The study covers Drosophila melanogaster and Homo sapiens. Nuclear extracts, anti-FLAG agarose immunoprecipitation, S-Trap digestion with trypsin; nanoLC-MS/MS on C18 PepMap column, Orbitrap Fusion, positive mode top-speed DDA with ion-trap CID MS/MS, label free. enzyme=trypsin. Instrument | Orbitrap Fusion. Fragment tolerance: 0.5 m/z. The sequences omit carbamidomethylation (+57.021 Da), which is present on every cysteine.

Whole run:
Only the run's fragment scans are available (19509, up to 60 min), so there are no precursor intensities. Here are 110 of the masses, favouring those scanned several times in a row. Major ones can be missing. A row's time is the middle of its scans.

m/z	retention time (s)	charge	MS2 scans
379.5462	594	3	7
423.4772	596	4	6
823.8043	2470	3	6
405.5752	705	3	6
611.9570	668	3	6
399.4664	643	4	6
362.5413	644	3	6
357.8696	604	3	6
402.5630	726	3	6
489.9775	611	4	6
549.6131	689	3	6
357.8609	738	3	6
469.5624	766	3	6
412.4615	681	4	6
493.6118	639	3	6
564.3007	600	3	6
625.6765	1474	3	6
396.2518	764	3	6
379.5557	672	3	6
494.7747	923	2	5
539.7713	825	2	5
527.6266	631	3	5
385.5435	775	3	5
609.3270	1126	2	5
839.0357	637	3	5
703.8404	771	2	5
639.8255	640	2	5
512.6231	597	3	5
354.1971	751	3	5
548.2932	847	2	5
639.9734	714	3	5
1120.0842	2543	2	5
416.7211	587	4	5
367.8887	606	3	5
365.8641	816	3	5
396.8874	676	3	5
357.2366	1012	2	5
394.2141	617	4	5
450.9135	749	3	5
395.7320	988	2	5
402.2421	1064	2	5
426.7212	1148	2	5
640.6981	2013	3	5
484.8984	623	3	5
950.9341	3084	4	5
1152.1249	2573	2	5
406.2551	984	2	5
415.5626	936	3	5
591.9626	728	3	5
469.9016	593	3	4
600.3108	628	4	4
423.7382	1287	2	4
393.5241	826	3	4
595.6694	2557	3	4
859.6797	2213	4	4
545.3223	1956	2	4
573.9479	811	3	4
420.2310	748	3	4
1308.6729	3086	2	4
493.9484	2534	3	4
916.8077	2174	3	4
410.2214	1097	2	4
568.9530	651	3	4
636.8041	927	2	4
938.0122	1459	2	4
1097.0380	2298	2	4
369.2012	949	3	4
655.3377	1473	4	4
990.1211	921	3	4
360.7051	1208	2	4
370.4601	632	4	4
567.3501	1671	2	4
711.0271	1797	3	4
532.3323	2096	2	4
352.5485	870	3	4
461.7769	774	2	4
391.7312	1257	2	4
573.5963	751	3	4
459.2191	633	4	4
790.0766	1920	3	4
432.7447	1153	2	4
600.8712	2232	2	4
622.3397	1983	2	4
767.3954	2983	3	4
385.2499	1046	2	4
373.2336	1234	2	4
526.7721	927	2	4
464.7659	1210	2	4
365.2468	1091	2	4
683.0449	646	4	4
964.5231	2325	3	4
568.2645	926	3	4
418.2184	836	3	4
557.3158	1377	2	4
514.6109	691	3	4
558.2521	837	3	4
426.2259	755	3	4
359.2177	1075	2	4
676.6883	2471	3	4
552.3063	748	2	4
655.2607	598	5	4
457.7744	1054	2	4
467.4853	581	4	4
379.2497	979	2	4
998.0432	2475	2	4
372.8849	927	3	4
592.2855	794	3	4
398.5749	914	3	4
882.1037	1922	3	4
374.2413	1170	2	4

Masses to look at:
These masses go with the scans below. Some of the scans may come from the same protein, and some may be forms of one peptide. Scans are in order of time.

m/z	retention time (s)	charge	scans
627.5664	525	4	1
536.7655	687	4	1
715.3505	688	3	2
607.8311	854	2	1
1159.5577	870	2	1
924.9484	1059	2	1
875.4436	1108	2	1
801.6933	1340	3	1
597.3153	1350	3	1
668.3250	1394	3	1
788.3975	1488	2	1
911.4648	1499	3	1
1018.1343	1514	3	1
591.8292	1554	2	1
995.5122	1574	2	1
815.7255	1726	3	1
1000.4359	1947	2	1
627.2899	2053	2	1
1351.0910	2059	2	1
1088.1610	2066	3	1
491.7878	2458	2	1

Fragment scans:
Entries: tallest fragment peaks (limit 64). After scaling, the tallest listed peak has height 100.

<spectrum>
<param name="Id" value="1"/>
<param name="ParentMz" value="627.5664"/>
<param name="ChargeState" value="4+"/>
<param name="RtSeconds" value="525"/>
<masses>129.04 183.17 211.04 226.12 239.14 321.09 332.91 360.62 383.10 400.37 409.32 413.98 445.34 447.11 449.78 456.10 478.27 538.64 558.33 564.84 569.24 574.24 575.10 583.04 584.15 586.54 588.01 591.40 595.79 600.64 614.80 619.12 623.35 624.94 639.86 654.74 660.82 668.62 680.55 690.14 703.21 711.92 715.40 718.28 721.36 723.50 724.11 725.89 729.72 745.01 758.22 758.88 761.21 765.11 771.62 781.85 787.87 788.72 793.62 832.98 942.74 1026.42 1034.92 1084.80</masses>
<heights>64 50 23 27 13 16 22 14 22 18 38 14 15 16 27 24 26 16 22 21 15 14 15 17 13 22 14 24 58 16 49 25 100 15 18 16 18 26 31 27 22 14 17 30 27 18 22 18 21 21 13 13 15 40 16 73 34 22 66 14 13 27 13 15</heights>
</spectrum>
Matches:
1. KPITSTGAHQQQDGQLHSHHTAK, very high
Protein: Zinc finger protein hangover (hang, Q9VXG1, Drosophila melanogaster)
Annotation:
ion	m/z
prec-18(4+)	623.35
y(1)-18	129.04
y(7)(2+)	409.32
b(22)(3+)	787.87
b(19)(2+)	1026.42
b(2)	226.12
y(19)(3+)	690.14
y(4)	456.10
y(19)(2+)	1034.92

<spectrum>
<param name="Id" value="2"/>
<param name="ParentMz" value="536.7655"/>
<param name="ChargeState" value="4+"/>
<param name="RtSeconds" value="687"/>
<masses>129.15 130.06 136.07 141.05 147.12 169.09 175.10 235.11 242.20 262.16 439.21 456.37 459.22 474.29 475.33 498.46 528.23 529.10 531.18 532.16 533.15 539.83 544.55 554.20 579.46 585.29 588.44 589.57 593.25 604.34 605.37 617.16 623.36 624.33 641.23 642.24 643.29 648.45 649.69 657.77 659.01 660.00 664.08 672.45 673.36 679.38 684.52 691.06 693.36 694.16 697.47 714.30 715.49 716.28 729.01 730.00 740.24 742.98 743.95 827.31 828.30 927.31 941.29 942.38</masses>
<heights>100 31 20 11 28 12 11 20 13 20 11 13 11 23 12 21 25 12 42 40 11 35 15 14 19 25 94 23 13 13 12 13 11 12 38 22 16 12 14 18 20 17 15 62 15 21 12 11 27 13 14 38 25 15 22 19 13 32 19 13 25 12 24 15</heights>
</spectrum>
Matches:
1. KLGTGQESPAPHNSVSYESR, very high
Protein: Serine/threonine-protein kinase PRP4 homolog (Prp4k, X2JAG8, Drosophila melanogaster)
Annotation:
ion	m/z
y(10)(2+)	588.44
y(12)(2+)	672.45
b(16)(3+)	531.18
b(7)	714.30
y(5)	641.23
y(9)(2+)	539.83
b(6)	585.29
y(8)	941.29
Y immonium	136.07
y(2)	262.16
y(8) iso1	942.38
y(4)	554.20
b(2)	242.20
y(6)	740.24
y(7)	827.31
y(1)	175.10
b(5)-18	439.21

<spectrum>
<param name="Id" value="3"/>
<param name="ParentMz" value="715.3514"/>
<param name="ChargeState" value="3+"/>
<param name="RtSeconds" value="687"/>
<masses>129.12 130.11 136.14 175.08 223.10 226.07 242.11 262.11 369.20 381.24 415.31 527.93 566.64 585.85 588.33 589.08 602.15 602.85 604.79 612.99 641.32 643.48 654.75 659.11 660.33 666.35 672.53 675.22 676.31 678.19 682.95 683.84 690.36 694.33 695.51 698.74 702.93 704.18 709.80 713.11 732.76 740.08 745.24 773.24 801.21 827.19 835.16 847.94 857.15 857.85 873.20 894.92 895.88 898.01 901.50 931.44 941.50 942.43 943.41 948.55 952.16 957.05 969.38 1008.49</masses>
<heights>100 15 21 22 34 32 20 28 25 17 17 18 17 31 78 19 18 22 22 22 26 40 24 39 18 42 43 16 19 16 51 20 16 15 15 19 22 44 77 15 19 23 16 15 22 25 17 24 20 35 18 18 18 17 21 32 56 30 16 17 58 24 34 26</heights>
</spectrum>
The same neutral mass as scan 2, in a different charge state and at about the same time. The peaks in common include scan 2's b(2), y(1), y(2), y(5), y(7), y(8), y(10)(2+) and y(12)(2+).
Matches:
1. KLGTGQESPAPHNSVSYESR, very high
Protein: Serine/threonine-protein kinase PRP4 homolog (Prp4k, X2JAG8, Drosophila melanogaster)
Annotation:
ion	m/z
y(10)(2+)	588.33
y(18)(2+)	952.16
y(8)	941.50
y(12)(2+)	672.53
b(13)(2+)	659.11
b(10)	969.38
y(8) iso1	942.43
y(2)	262.11
y(19)(2+)	1008.49
y(5)	641.32
y(7)	827.19
b(8)	801.21
y(1)	175.08
b(14)(2+)	702.93
Y immonium	136.14
b(2)	242.11
b(12)(2+)	602.15
y(16)(2+)	873.20

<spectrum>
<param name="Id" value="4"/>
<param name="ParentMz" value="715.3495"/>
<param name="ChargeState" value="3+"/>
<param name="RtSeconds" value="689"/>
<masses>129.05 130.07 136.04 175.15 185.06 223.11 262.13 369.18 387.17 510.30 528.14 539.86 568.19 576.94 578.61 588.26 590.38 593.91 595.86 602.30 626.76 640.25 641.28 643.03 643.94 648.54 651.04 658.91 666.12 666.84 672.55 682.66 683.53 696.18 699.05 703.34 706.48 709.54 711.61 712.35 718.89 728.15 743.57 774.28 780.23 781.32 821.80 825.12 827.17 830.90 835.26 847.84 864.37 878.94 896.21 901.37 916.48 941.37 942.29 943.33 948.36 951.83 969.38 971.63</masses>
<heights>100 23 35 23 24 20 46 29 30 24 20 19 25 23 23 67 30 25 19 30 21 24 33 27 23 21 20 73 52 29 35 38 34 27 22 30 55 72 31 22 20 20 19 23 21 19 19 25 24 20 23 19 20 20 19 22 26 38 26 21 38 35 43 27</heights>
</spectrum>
The same precursor as scan 3 and at about the same time. Recurring here: scan 3's y(1), y(2), y(5), y(7), y(8), y(10)(2+), y(12)(2+) and y(18)(2+).
Matches:
1. KLGTGQESPAPHNSVSYESR, very high
Protein: Serine/threonine-protein kinase PRP4 homolog (Prp4k, X2JAG8, Drosophila melanogaster)
Annotation:
ion	m/z
prec-18(3+)	709.54
y(10)(2+)	588.26
y(2)	262.13
b(10)	969.38
y(8)	941.37
y(12)(2+)	672.55
y(18)(2+)	951.83
Y immonium	136.04
y(5)	641.28
b(14)(2+)	703.34
b(12)(2+)	602.30
y(8) iso1	942.29
b(6)-17	568.19
y(7)	827.17
y(1)	175.15
y(14)(2+)	780.23
y(9)(2+)	539.86
b(15)-18(2+)	743.57

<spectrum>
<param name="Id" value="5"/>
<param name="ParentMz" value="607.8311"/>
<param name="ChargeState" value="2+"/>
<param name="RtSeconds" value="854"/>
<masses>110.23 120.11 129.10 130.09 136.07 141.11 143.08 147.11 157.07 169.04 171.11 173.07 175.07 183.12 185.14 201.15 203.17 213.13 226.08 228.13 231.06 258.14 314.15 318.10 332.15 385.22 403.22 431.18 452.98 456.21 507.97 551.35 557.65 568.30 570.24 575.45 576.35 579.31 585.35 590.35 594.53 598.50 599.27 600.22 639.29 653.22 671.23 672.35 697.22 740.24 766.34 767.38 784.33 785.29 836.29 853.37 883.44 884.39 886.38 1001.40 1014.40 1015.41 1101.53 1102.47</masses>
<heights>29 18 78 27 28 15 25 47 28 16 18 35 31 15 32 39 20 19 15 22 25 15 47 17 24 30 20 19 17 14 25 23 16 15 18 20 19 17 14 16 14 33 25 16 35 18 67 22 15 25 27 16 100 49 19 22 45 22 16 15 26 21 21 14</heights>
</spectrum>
Matches:
1. ISMVITNAHTK, very high
Protein: Mitotic spindle assembly checkpoint protein MAD2A (mad2, Q9VRQ2, Drosophila melanogaster)
Annotation:
ion	m/z
y(7)	784.33
y(1)-18	129.10
y(6)	671.23
y(7) iso1	785.29
b(3)-18	314.15
y(1)	147.11
y(8)	883.44
b(2)	201.15
a(2)	173.07
prec-18(2+)	598.50
y(3)	385.22
H immonium	110.23
y(7)-18	766.34
y(9)	1014.40
y(9)(2+)	507.97
y(2)-17	231.06
b(3)	332.15
y(10)(2+)	551.35
y(8) iso1	884.39
y(6) iso1	672.35
y(10)	1101.53
y(9) iso1	1015.41
a(4)	403.22
b(4)	431.18
y(5)	570.24
y(7)-18 iso1	767.38
b(2)-18	183.12
y(10) iso1	1102.47
y(4)	456.21

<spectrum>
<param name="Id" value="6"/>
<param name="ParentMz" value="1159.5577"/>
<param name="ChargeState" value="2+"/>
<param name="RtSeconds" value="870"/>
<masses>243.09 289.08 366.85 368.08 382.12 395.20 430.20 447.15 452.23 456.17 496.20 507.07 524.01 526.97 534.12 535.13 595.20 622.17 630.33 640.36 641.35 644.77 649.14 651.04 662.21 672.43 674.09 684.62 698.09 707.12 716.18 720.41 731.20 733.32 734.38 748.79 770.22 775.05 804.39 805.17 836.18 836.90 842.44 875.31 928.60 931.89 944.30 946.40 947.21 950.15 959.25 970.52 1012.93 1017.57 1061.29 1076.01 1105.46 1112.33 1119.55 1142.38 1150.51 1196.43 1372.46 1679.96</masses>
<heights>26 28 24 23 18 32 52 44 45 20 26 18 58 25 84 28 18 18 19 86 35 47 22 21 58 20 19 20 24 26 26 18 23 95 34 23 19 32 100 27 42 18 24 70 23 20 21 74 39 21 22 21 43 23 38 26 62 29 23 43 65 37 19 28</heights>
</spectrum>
Matches:
1. LAGGNQVGGGGSTSASAAAAAQSSANR, high
Protein: Zinc finger protein hangover (hang, Q9VXG1, Drosophila melanogaster)
Annotation:
ion	m/z
y(8)	804.39
y(7)	733.32
b(7)	640.36
y(5)	534.12
y(10)	946.40
y(9)	875.31
prec-18(2+)	1150.51
y(6)	662.21
y(4)	447.15
y(10) iso1	947.21
b(7) iso1	641.35
y(7) iso1	734.38
b(5)-18	395.20
y(2)	289.08
y(5) iso1	535.13
y(7)-17	716.18
y(11)	1017.57
b(17)	1372.46
b(7)-18	622.17

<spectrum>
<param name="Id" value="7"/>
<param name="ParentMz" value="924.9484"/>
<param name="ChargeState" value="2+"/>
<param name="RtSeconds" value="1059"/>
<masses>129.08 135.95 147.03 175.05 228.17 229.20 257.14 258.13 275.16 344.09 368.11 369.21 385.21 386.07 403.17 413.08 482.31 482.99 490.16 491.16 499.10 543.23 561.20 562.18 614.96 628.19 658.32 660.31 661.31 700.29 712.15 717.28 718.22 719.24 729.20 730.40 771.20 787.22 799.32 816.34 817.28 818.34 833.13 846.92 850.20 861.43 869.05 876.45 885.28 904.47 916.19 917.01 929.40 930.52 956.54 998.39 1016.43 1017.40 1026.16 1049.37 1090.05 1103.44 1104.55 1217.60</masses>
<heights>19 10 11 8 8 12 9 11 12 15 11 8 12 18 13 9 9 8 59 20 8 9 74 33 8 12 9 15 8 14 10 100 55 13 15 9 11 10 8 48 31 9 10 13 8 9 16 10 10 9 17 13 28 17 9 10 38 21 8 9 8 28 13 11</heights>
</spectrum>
Matches:
1. LDDSSNNSSLVGVASQQK, very high
Protein: Zinc finger protein hangover (hang, Q9VXG1, Drosophila melanogaster)
Annotation:
ion	m/z
y(7)	717.28
y(5)	561.20
y(4)	490.16
y(7) iso1	718.22
y(8)	816.34
y(10)	1016.43
y(5) iso1	562.18
y(8) iso1	817.28
y(9)	929.40
y(11)	1103.44
y(10) iso1	1017.40
y(4) iso1	491.16
y(3)-17	386.07
y(9) iso1	930.52
b(3)	344.09
b(7)-17	729.20
y(6)	660.31
y(7)-17	700.29
y(3)	403.17
y(11) iso1	1104.55
y(3)-18	385.21
y(2)	275.16
y(12)	1217.60
y(1)	147.03
b(8)	833.13
b(4)-18	413.08
b(7)-17 iso1	730.40
y(2)-18	257.14
y(5)-18 or y(11)-18(2+)	543.23
y(6) iso1	661.31
y(8)-17	799.32
b(6)-17	614.96

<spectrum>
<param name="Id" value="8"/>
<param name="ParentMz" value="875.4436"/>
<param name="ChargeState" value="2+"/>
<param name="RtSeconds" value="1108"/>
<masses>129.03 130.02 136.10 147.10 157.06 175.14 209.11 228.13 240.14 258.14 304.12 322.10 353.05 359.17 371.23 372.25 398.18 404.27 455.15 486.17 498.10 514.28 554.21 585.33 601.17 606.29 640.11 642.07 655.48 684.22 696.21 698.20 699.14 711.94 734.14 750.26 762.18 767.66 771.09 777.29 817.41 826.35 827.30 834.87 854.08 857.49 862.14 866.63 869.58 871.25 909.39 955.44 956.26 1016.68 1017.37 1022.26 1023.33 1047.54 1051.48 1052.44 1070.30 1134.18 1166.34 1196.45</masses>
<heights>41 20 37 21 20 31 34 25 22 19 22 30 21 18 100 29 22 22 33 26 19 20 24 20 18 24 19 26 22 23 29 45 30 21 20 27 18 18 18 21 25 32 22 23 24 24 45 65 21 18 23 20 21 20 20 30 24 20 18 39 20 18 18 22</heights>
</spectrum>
Matches:
1. HALVYAGDQVYTGEVK, very high
Protein: LD14127p (Polr1E, Q9VE94, Drosophila melanogaster)
Annotation:
ion	m/z
prec-18(2+)	866.63
y(1)-18	129.03
Y immonium	136.10
b(2)	209.11
b(3)	322.10
y(6)	696.21
y(2)-18	228.13
a(7)	684.22
b(6)	655.48
b(3)-18	304.12
y(1)	147.10
y(7)-18	777.29
b(9)	955.44
y(11)	1166.34

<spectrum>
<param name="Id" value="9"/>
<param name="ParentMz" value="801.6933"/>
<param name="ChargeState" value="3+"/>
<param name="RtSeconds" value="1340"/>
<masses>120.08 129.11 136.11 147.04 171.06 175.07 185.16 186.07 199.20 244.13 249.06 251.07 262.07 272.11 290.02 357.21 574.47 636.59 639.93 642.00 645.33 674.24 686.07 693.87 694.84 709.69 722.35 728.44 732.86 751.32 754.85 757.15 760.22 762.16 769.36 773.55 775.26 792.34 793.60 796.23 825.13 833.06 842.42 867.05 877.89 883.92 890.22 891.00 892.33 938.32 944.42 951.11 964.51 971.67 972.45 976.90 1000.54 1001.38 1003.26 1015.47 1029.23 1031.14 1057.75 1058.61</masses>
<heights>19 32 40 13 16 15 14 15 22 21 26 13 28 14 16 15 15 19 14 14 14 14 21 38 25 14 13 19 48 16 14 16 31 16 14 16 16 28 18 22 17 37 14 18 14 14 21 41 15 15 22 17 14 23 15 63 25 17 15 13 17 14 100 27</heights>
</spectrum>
Matches:
1. CEGGGYDYDNPEQYRPLLTR, very high
Protein: Zinc finger protein hangover (hang, Q9VXG1, Drosophila melanogaster)
Annotation:
ion	m/z
y(18)(2+)	1057.75
Y immonium	136.11
y(11)(2+)	693.87
y(13)(2+)	833.06
a(2)	262.07
y(16)(2+)	1000.54
b(14)(2+)	825.13
y(17)(2+)	1029.23
y(12)(2+)	751.32
b(2)	290.02
y(1)	175.07
b(2)-18	272.11

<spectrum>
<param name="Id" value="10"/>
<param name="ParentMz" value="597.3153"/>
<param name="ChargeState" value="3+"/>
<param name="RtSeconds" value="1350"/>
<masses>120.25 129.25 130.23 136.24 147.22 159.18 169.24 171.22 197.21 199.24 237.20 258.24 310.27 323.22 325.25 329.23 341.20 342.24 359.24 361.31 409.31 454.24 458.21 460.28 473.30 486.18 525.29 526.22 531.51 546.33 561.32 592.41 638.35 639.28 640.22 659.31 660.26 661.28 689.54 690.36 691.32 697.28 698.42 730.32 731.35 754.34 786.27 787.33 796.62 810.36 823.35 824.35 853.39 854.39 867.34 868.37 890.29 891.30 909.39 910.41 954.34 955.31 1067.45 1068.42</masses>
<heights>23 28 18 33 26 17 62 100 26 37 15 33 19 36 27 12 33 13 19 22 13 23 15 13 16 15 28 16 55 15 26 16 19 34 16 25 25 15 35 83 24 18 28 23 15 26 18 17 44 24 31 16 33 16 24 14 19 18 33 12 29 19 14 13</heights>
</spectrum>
Matches:
1. VVPVQEALMYNHVYK, very high
Protein: LD14127p (Polr1E, Q9VE94, Drosophila melanogaster)
Annotation:
ion	m/z
a(2)	171.22
y(13)(3+)	531.51
y(13)(2+)	796.62
b(2)	199.24
Y immonium	136.24
y(6)	823.35
y(7)	954.34
y(11)(2+)	698.42
y(1)	147.22
y(5)	660.26
y(7) iso1	955.31
y(2)	310.27
y(6) iso1	824.35
y(4)	546.33
y(8)	1067.45
y(3)	409.31

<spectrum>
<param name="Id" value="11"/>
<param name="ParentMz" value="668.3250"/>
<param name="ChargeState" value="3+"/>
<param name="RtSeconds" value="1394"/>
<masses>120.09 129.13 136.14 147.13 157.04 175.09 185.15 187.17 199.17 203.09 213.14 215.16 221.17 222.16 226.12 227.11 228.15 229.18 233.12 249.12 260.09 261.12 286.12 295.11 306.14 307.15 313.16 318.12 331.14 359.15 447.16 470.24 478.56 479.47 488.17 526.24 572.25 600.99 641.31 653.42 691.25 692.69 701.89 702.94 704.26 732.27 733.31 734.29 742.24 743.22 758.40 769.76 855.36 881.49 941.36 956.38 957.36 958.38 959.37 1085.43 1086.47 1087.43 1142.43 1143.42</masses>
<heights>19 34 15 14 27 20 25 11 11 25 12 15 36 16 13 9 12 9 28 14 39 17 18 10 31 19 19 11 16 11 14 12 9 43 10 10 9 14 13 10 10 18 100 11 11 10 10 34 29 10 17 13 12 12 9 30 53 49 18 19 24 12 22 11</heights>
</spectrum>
Matches:
1. SDGVEIPYGETITDEHLK, very high
Protein: Poly [ADP-ribose] polymerase (Parp, P35875, Drosophila melanogaster)
Annotation:
ion	m/z
y(12)(2+)	701.89
y(2)	260.09
y(8)	956.38
y(6)	742.24
b(2)	203.09
y(10)	1142.43
y(9)	1085.43
y(13)(2+)	758.40
y(1)	147.13
y(5)	641.31
y(7)	855.36
b(4)	359.15
y(10) iso1	1143.42
y(3)(2+)	199.17
b(5)	488.17
y(11)(2+)	653.42
y(4)	526.24
y(6) iso1	743.22

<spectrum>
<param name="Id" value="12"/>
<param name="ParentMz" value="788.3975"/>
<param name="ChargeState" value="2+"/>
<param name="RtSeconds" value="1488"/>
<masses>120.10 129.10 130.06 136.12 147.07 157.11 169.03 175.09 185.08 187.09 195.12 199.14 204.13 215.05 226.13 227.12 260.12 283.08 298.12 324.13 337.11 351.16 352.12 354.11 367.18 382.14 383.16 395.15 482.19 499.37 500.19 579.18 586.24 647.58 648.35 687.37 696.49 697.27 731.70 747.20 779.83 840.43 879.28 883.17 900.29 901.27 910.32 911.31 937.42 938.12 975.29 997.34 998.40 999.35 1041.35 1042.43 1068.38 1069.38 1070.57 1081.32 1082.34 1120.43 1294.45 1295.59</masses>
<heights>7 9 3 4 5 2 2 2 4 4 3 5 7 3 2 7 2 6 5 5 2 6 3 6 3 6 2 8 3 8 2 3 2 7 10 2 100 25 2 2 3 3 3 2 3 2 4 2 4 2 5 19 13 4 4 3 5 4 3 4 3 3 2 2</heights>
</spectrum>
Matches:
1. IAPPEAPPTGYMFGK, very high
Protein: Poly [ADP-ribose] polymerase (Parp, P35875, Drosophila melanogaster)
Annotation:
ion	m/z
y(13)(2+)	696.49
y(9)	997.34
y(9) iso1	998.40
y(1)-18	129.10
y(2)	204.13
F immonium	120.10
y(10)	1068.38
y(1)	147.07
Y immonium	136.12
y(10) iso1	1069.38
y(2)-17	187.09
b(2)	185.08
b(6)	579.18
y(8)	900.29
y(4)	482.19
a(2)	157.11

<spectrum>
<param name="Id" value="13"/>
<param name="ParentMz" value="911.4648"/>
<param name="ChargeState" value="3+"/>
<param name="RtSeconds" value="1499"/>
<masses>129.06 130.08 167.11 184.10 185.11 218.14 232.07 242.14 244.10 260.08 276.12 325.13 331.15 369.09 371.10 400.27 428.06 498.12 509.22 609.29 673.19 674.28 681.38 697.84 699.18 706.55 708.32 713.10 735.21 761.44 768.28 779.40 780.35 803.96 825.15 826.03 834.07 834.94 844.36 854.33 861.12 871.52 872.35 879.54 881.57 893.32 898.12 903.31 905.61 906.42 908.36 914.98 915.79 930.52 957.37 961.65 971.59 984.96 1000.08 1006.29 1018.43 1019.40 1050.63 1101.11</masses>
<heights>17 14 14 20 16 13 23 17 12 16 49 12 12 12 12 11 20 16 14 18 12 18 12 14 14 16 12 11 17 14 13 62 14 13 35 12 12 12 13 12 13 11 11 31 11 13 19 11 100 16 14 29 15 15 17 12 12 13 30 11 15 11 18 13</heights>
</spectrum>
Matches:
1. QMAGGSTTGLATVPLSLEEKQEIDTR, very high
Protein: Polyadenylate-binding protein 2 (Pabp2, Q7KNF2, Drosophila melanogaster)
Annotation:
ion	m/z
prec-18(3+)	905.61
y(13)(2+)	779.40
y(2)	276.12
y(24)(3+)	825.15
y(15)(2+)	879.54
y(18)(2+)	1000.08
y(16)(2+)	914.98
a(2)	232.07
b(5)-17	428.06
y(19)(2+) or b(21)(2+)	1050.63
b(11)-18	957.37
b(2)-18	242.14
b(2)	260.08
y(8)	1018.43
y(6)	761.44
y(20)(2+)	1101.11
y(17)(2+)	971.59
b(3)	331.15
b(4)-17	371.10
y(8) iso1	1019.40

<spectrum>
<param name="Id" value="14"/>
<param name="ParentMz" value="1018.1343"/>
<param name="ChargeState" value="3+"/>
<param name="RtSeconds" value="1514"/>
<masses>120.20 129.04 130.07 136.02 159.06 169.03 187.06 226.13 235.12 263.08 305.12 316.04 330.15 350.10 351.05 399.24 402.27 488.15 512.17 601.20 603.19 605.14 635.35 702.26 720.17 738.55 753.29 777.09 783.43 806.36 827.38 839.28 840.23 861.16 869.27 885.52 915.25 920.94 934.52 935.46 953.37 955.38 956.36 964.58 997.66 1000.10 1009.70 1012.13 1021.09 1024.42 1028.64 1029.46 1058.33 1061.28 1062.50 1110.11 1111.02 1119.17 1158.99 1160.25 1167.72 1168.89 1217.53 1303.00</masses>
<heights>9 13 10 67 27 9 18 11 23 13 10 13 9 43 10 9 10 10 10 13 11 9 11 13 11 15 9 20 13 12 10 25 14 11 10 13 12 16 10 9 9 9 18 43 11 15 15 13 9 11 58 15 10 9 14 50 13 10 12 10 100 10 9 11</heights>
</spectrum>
Matches:
1. SVYVGNVDYGASAEELEAHFHGCGTINR, very high
Protein: Polyadenylate-binding protein 2 (Pabp2, Q7KNF2, Drosophila melanogaster)
Annotation:
ion	m/z
y(21)(2+)	1167.72
Y immonium	136.02
y(19)(2+)	1028.64
y(20)(2+)	1110.11
b(3)	350.10
y(17)(2+)	964.58
a(2)	159.06
b(2)	187.06
y(16)(2+)	920.94
y(18)(2+)	1000.10
b(7)-17 or y(6)-18	702.26
y(15)(2+)	885.52
prec-18(3+)	1012.13
y(6)	720.17
y(11)(2+)	635.35
b(6)-17	603.19
y(24)(2+)	1303.00
b(5)-18	488.15
b(3) iso1	351.05
y(3)	402.27
b(2)-18	169.03
F immonium	120.20
y(22)(2+)	1217.53
y(9) or b(20)-18(2+)	1061.28

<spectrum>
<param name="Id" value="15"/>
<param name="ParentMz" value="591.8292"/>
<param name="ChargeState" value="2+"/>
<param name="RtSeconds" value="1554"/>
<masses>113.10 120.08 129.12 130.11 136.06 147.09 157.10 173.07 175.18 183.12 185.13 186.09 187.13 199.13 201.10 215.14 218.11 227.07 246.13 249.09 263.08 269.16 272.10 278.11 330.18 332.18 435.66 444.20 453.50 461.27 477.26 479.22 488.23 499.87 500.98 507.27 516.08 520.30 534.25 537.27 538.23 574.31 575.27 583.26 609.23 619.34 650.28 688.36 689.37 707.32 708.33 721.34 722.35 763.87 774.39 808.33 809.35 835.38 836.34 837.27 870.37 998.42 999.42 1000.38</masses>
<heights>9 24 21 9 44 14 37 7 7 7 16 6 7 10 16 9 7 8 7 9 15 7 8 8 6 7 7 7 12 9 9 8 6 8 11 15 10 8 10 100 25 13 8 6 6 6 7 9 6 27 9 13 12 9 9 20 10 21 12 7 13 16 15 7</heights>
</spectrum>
Matches:
1. ALYNFLNTVK, very high
Protein: Poly [ADP-ribose] polymerase (Parp, P35875, Drosophila melanogaster)
Annotation:
ion	m/z
Y immonium	136.06
a(2)	157.10
F immonium	120.08
y(7)	835.38
y(1)-18	129.12
a(7)	808.33
b(2)	185.13
y(8)	998.42
y(1)	147.09
y(5)	574.31
y(6)	721.34
y(4)	461.27
y(8)(2+)	499.87
y(2)	246.13
b(5)	609.23

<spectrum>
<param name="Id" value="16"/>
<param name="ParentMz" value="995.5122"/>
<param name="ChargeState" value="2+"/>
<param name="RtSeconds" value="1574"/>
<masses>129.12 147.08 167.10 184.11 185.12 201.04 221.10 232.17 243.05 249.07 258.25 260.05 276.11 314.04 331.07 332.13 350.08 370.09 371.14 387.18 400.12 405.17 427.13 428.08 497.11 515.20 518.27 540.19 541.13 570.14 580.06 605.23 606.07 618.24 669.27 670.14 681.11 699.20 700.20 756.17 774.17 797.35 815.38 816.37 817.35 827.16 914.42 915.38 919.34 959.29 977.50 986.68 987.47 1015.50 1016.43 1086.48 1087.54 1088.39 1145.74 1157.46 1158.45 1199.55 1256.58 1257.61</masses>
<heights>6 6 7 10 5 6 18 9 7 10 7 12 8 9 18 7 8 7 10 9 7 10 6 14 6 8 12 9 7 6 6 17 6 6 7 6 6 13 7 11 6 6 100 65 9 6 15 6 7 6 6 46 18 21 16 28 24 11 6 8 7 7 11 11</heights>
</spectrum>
Relative to scan 13, the neutral mass is about 742.36 Da lighter. Shared peaks include that scan's b(2) and b(3). Shifted by that mass: scan 13's y(8) to 276.11 (y(2) here).
Matches:
1. QMAGGSTTGLATVPLSLEEK, very high
Protein: Polyadenylate-binding protein 2 (Pabp2, Q7KNF2, Drosophila melanogaster)
Annotation:
ion	m/z
y(7)	815.38
y(7) iso1	816.37
prec-18(2+)	986.68
y(10)	1086.48
y(9)	1015.50
b(3)	331.07
y(5)	605.23
y(9) iso1	1016.43
y(8)	914.42
b(5)-17	428.08
y(4)	518.27
b(2)	260.05
y(12)	1256.58
y(12) iso1	1257.61
y(3)	405.17
b(4)-17	371.14
a(2)	232.17
y(3)-18	387.18
b(3)-17	314.04
b(13)-18	1157.46
y(2)	276.11
b(6)-17	515.20
y(11)	1199.55
b(4)-18	370.09
b(2)-17	243.05
y(1)-18	129.12
y(8) iso1	915.38
y(5) iso1	606.07
b(9)-17	774.17
b(5)-18	427.13
y(1)	147.08
y(7)-18	797.35

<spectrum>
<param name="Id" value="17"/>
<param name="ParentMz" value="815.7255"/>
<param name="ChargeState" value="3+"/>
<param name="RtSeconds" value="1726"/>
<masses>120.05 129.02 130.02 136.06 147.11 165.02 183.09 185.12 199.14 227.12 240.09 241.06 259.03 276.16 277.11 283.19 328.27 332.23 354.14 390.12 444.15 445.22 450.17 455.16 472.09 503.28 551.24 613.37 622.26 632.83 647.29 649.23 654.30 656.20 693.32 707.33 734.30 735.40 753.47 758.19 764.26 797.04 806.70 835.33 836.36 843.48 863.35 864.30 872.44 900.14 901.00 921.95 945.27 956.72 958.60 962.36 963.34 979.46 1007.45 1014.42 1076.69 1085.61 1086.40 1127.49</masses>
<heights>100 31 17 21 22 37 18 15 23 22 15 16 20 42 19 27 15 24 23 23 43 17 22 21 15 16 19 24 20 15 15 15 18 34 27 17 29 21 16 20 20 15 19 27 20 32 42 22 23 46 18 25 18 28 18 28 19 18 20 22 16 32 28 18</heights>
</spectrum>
Matches:
1. FQNGSLLGDADFSMVESTVDGKK, high
Protein: LD14127p (Polr1E, Q9VE94, Drosophila melanogaster)
Annotation:
ion	m/z
F immonium	120.05
y(17)(2+) or b(17)(2+)	900.14
b(2)	276.16
y(8)	863.35
y(16)(2+)	843.48
y(21)(2+)	1085.61
y(1)-18	129.02
y(7)	734.30
y(18)(2+)	956.72
y(9)	962.36
y(3)	332.23
b(3)	390.12
y(8) iso1	864.30
y(1)	147.11
b(2)-17	259.03
y(9) iso1	963.34
y(6) or b(6)	647.29

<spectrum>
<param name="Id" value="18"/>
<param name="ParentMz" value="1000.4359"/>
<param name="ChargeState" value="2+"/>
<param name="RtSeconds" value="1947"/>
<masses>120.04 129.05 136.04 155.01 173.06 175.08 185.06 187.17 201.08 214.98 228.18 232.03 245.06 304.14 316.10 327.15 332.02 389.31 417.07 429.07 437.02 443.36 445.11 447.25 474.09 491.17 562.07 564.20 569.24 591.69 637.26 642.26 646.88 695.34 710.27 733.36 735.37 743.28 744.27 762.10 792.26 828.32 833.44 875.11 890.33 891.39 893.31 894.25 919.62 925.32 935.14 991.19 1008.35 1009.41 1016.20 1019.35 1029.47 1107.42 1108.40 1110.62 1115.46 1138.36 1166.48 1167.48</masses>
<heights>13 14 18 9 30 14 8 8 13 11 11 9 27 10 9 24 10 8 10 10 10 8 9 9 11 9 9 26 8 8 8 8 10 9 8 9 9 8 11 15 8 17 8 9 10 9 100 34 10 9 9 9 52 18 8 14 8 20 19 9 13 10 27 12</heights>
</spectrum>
Matches:
1. SIDESDDMVDPTMFLER, very high
Protein: Zinc finger protein hangover (hang, Q9VXG1, Drosophila melanogaster)
Annotation:
ion	m/z
y(7) or b(8)	893.31
y(8)	1008.35
a(2)	173.06
y(4)	564.20
y(9) or b(10)	1107.42
y(8) iso1	1009.41
b(7)	762.10
y(1)	175.08
F immonium	120.04
b(2)	201.08
b(7)-18	744.27
y(3) or a(4)	417.07
y(2)	304.14
b(8)-18	875.11
y(5)	695.34
b(3)	316.10
b(4)	445.11

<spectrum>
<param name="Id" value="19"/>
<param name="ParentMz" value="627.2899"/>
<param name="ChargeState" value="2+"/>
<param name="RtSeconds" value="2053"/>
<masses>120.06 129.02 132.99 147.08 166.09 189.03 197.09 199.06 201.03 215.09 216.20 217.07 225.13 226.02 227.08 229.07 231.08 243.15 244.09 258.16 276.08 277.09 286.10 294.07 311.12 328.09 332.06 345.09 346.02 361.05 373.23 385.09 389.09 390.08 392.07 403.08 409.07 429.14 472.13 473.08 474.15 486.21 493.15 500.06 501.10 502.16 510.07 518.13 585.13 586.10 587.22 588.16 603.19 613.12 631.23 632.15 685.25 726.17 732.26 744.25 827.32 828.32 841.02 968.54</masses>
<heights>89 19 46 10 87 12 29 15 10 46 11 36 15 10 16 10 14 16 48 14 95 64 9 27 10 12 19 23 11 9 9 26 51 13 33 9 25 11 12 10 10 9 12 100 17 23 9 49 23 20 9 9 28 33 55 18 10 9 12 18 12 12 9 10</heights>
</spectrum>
Matches:
1. EICDLLTDQF, very high
Protein: AP-2 complex subunit alpha (AP-2alpha, P91926, Drosophila melanogaster)
Annotation:
ion	m/z
b(4)-18	500.06
y(2)-18	276.08
F immonium	120.06
y(1)	166.09
b(5)	631.23
b(4)	518.13
a(2)	215.09
y(3)-17	392.07
a(5)	603.19
y(2)	294.07
b(3)-18	385.09
y(3)	409.07
b(6)	744.25
b(5) iso1	632.15
b(4)-18 iso1	501.10
b(2)	243.15
b(2)-18	225.13
b(7)-18	827.32
y(4)-17	493.15
y(4)	510.07
b(3)	403.08

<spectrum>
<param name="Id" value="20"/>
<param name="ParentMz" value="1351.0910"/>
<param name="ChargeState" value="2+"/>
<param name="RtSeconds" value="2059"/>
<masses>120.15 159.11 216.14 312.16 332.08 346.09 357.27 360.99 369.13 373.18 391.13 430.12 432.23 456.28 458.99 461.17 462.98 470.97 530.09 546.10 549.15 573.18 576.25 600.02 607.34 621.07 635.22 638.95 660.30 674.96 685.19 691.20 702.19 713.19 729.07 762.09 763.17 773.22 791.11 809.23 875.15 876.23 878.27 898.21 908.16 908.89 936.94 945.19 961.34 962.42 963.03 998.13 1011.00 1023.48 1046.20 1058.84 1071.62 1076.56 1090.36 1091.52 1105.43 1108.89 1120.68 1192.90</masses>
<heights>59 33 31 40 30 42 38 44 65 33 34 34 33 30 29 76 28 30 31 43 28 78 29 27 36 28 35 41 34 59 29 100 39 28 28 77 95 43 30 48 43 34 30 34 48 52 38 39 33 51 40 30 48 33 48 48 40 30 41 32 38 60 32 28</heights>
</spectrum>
Matches:
1. SELGWFASGEDMPGFQSLADDDQAK, high
Protein: Poly [ADP-ribose] polymerase (Parp, P35875, Drosophila melanogaster)
Annotation:
ion	m/z
y(6)	691.20
b(5)	573.18
y(7) or y(14)(2+)	762.09
y(4)	461.17
b(4)-18	369.13
y(9)	962.42
y(3)	346.09
y(10)	1090.36
b(6)-18	702.19
W immonium	159.11
y(10) iso1	1091.52
b(8)	878.27
b(7)	791.11
y(5)	576.25

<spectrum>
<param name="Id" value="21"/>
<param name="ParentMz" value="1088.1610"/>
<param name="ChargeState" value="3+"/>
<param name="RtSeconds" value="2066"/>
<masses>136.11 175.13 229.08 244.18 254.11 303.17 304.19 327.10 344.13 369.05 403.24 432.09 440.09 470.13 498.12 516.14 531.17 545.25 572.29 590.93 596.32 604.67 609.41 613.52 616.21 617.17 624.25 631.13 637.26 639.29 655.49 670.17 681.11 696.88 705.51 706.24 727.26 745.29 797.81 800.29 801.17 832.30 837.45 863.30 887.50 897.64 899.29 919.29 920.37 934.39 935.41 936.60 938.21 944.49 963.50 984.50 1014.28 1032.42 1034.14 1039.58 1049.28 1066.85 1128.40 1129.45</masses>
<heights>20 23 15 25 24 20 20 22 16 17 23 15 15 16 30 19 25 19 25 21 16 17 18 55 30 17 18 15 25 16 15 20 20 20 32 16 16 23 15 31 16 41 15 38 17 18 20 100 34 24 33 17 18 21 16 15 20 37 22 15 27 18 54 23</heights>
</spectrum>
Matches:
1. HEQELYVDNPLAAMFDDGPADAGQFQVER, very high
Protein: Zinc finger protein hangover (hang, Q9VXG1, Drosophila melanogaster)
Annotation:
ion	m/z
b(10)(2+)	613.52
b(9)	1128.40
y(7)	863.30
y(9)-17	1032.42
b(12)(2+)	705.51
b(6)	800.29
b(5)	637.26
y(4)	531.17
y(8)	934.39
b(9) iso1	1129.45
y(1)	175.13
y(3)	403.24
b(8)	1014.28
Y immonium	136.11
y(2)	304.19
b(7)	899.29
y(11)(2+)	609.41
b(6) iso1	801.17

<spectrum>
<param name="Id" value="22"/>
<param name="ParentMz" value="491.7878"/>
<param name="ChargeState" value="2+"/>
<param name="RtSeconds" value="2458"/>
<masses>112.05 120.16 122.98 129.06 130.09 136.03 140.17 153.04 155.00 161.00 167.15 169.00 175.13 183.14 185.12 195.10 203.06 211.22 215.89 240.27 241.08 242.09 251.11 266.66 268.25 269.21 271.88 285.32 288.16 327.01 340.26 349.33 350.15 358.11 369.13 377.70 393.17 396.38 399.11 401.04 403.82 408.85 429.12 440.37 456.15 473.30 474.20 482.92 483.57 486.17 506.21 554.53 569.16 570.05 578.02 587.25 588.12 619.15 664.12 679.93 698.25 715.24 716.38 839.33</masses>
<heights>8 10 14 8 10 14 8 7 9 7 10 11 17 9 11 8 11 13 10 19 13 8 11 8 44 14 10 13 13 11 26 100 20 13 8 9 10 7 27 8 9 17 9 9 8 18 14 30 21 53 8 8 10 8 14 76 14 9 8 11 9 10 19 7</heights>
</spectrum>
Matches:
1. IPGTQPTLR, high
Protein: Axin (Axn, Q9V407, Drosophila melanogaster)
Annotation:
ion	m/z
y(6)-18(2+)	349.33
y(4)	486.17
b(3)	268.25
prec-18(2+)	482.92
a(3)	240.27
y(1)	175.13
b(2)	211.22
y(2)	288.16
y(6)	715.24
a(2)	183.14
b(4)	369.13

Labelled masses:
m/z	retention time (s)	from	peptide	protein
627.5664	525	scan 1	KPITSTGAHQQQDGQLHSHHTAK	hang
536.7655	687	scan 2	KLGTGQESPAPHNSVSYESR	Prp4k
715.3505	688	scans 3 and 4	KLGTGQESPAPHNSVSYESR	Prp4k
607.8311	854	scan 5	ISMVITNAHTK	mad2
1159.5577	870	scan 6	LAGGNQVGGGGSTSASAAAAAQSSANR	hang
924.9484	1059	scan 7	LDDSSNNSSLVGVASQQK	hang
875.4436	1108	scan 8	HALVYAGDQVYTGEVK	Polr1E
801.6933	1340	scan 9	CEGGGYDYDNPEQYRPLLTR	hang
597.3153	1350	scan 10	VVPVQEALMYNHVYK	Polr1E
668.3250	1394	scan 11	SDGVEIPYGETITDEHLK	Parp
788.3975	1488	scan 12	IAPPEAPPTGYMFGK	Parp
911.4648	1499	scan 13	QMAGGSTTGLATVPLSLEEKQEIDTR	Pabp2
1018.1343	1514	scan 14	SVYVGNVDYGASAEELEAHFHGCGTINR	Pabp2
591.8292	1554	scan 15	ALYNFLNTVK	Parp
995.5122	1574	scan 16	QMAGGSTTGLATVPLSLEEK	Pabp2
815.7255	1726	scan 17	FQNGSLLGDADFSMVESTVDGKK	Polr1E
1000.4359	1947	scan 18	SIDESDDMVDPTMFLER	hang
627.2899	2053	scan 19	EICDLLTDQF	AP-2alpha
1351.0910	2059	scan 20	SELGWFASGEDMPGFQSLADDDQAK	Parp
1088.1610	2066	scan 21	HEQELYVDNPLAAMFDDGPADAGQFQVER	hang
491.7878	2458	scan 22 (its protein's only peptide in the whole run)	IPGTQPTLR	Axn (rests on one peptide)

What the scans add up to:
- Scans 1, 6, 7, 9, 18 and 21: 6 peptides of Zinc finger protein hangover (hang, Q9VXG1, Drosophila melanogaster). These scans cover residues 254-270, 409-428, 729-755, 891-908, 1239-1261 and 1340-1368 of its 1959 residues.
- Scans 8, 10 and 17: 3 peptides of LD14127p (Polr1E, Q9VE94, Drosophila melanogaster). These scans cover residues 25-63 and 84-98 of its 384 residues.
- Scans 11, 12, 15 and 20: 4 peptides of Poly [ADP-ribose] polymerase (Parp, P35875, Drosophila melanogaster). These scans cover residues 167-191, 332-341, 861-875 and 947-964 of its 994 residues.
- Scans 13, 14 and 16: 3 peptides of Polyadenylate-binding protein 2 (Pabp2, Q7KNF2, Drosophila melanogaster). These scans cover residues 71-124 of its 224 residues.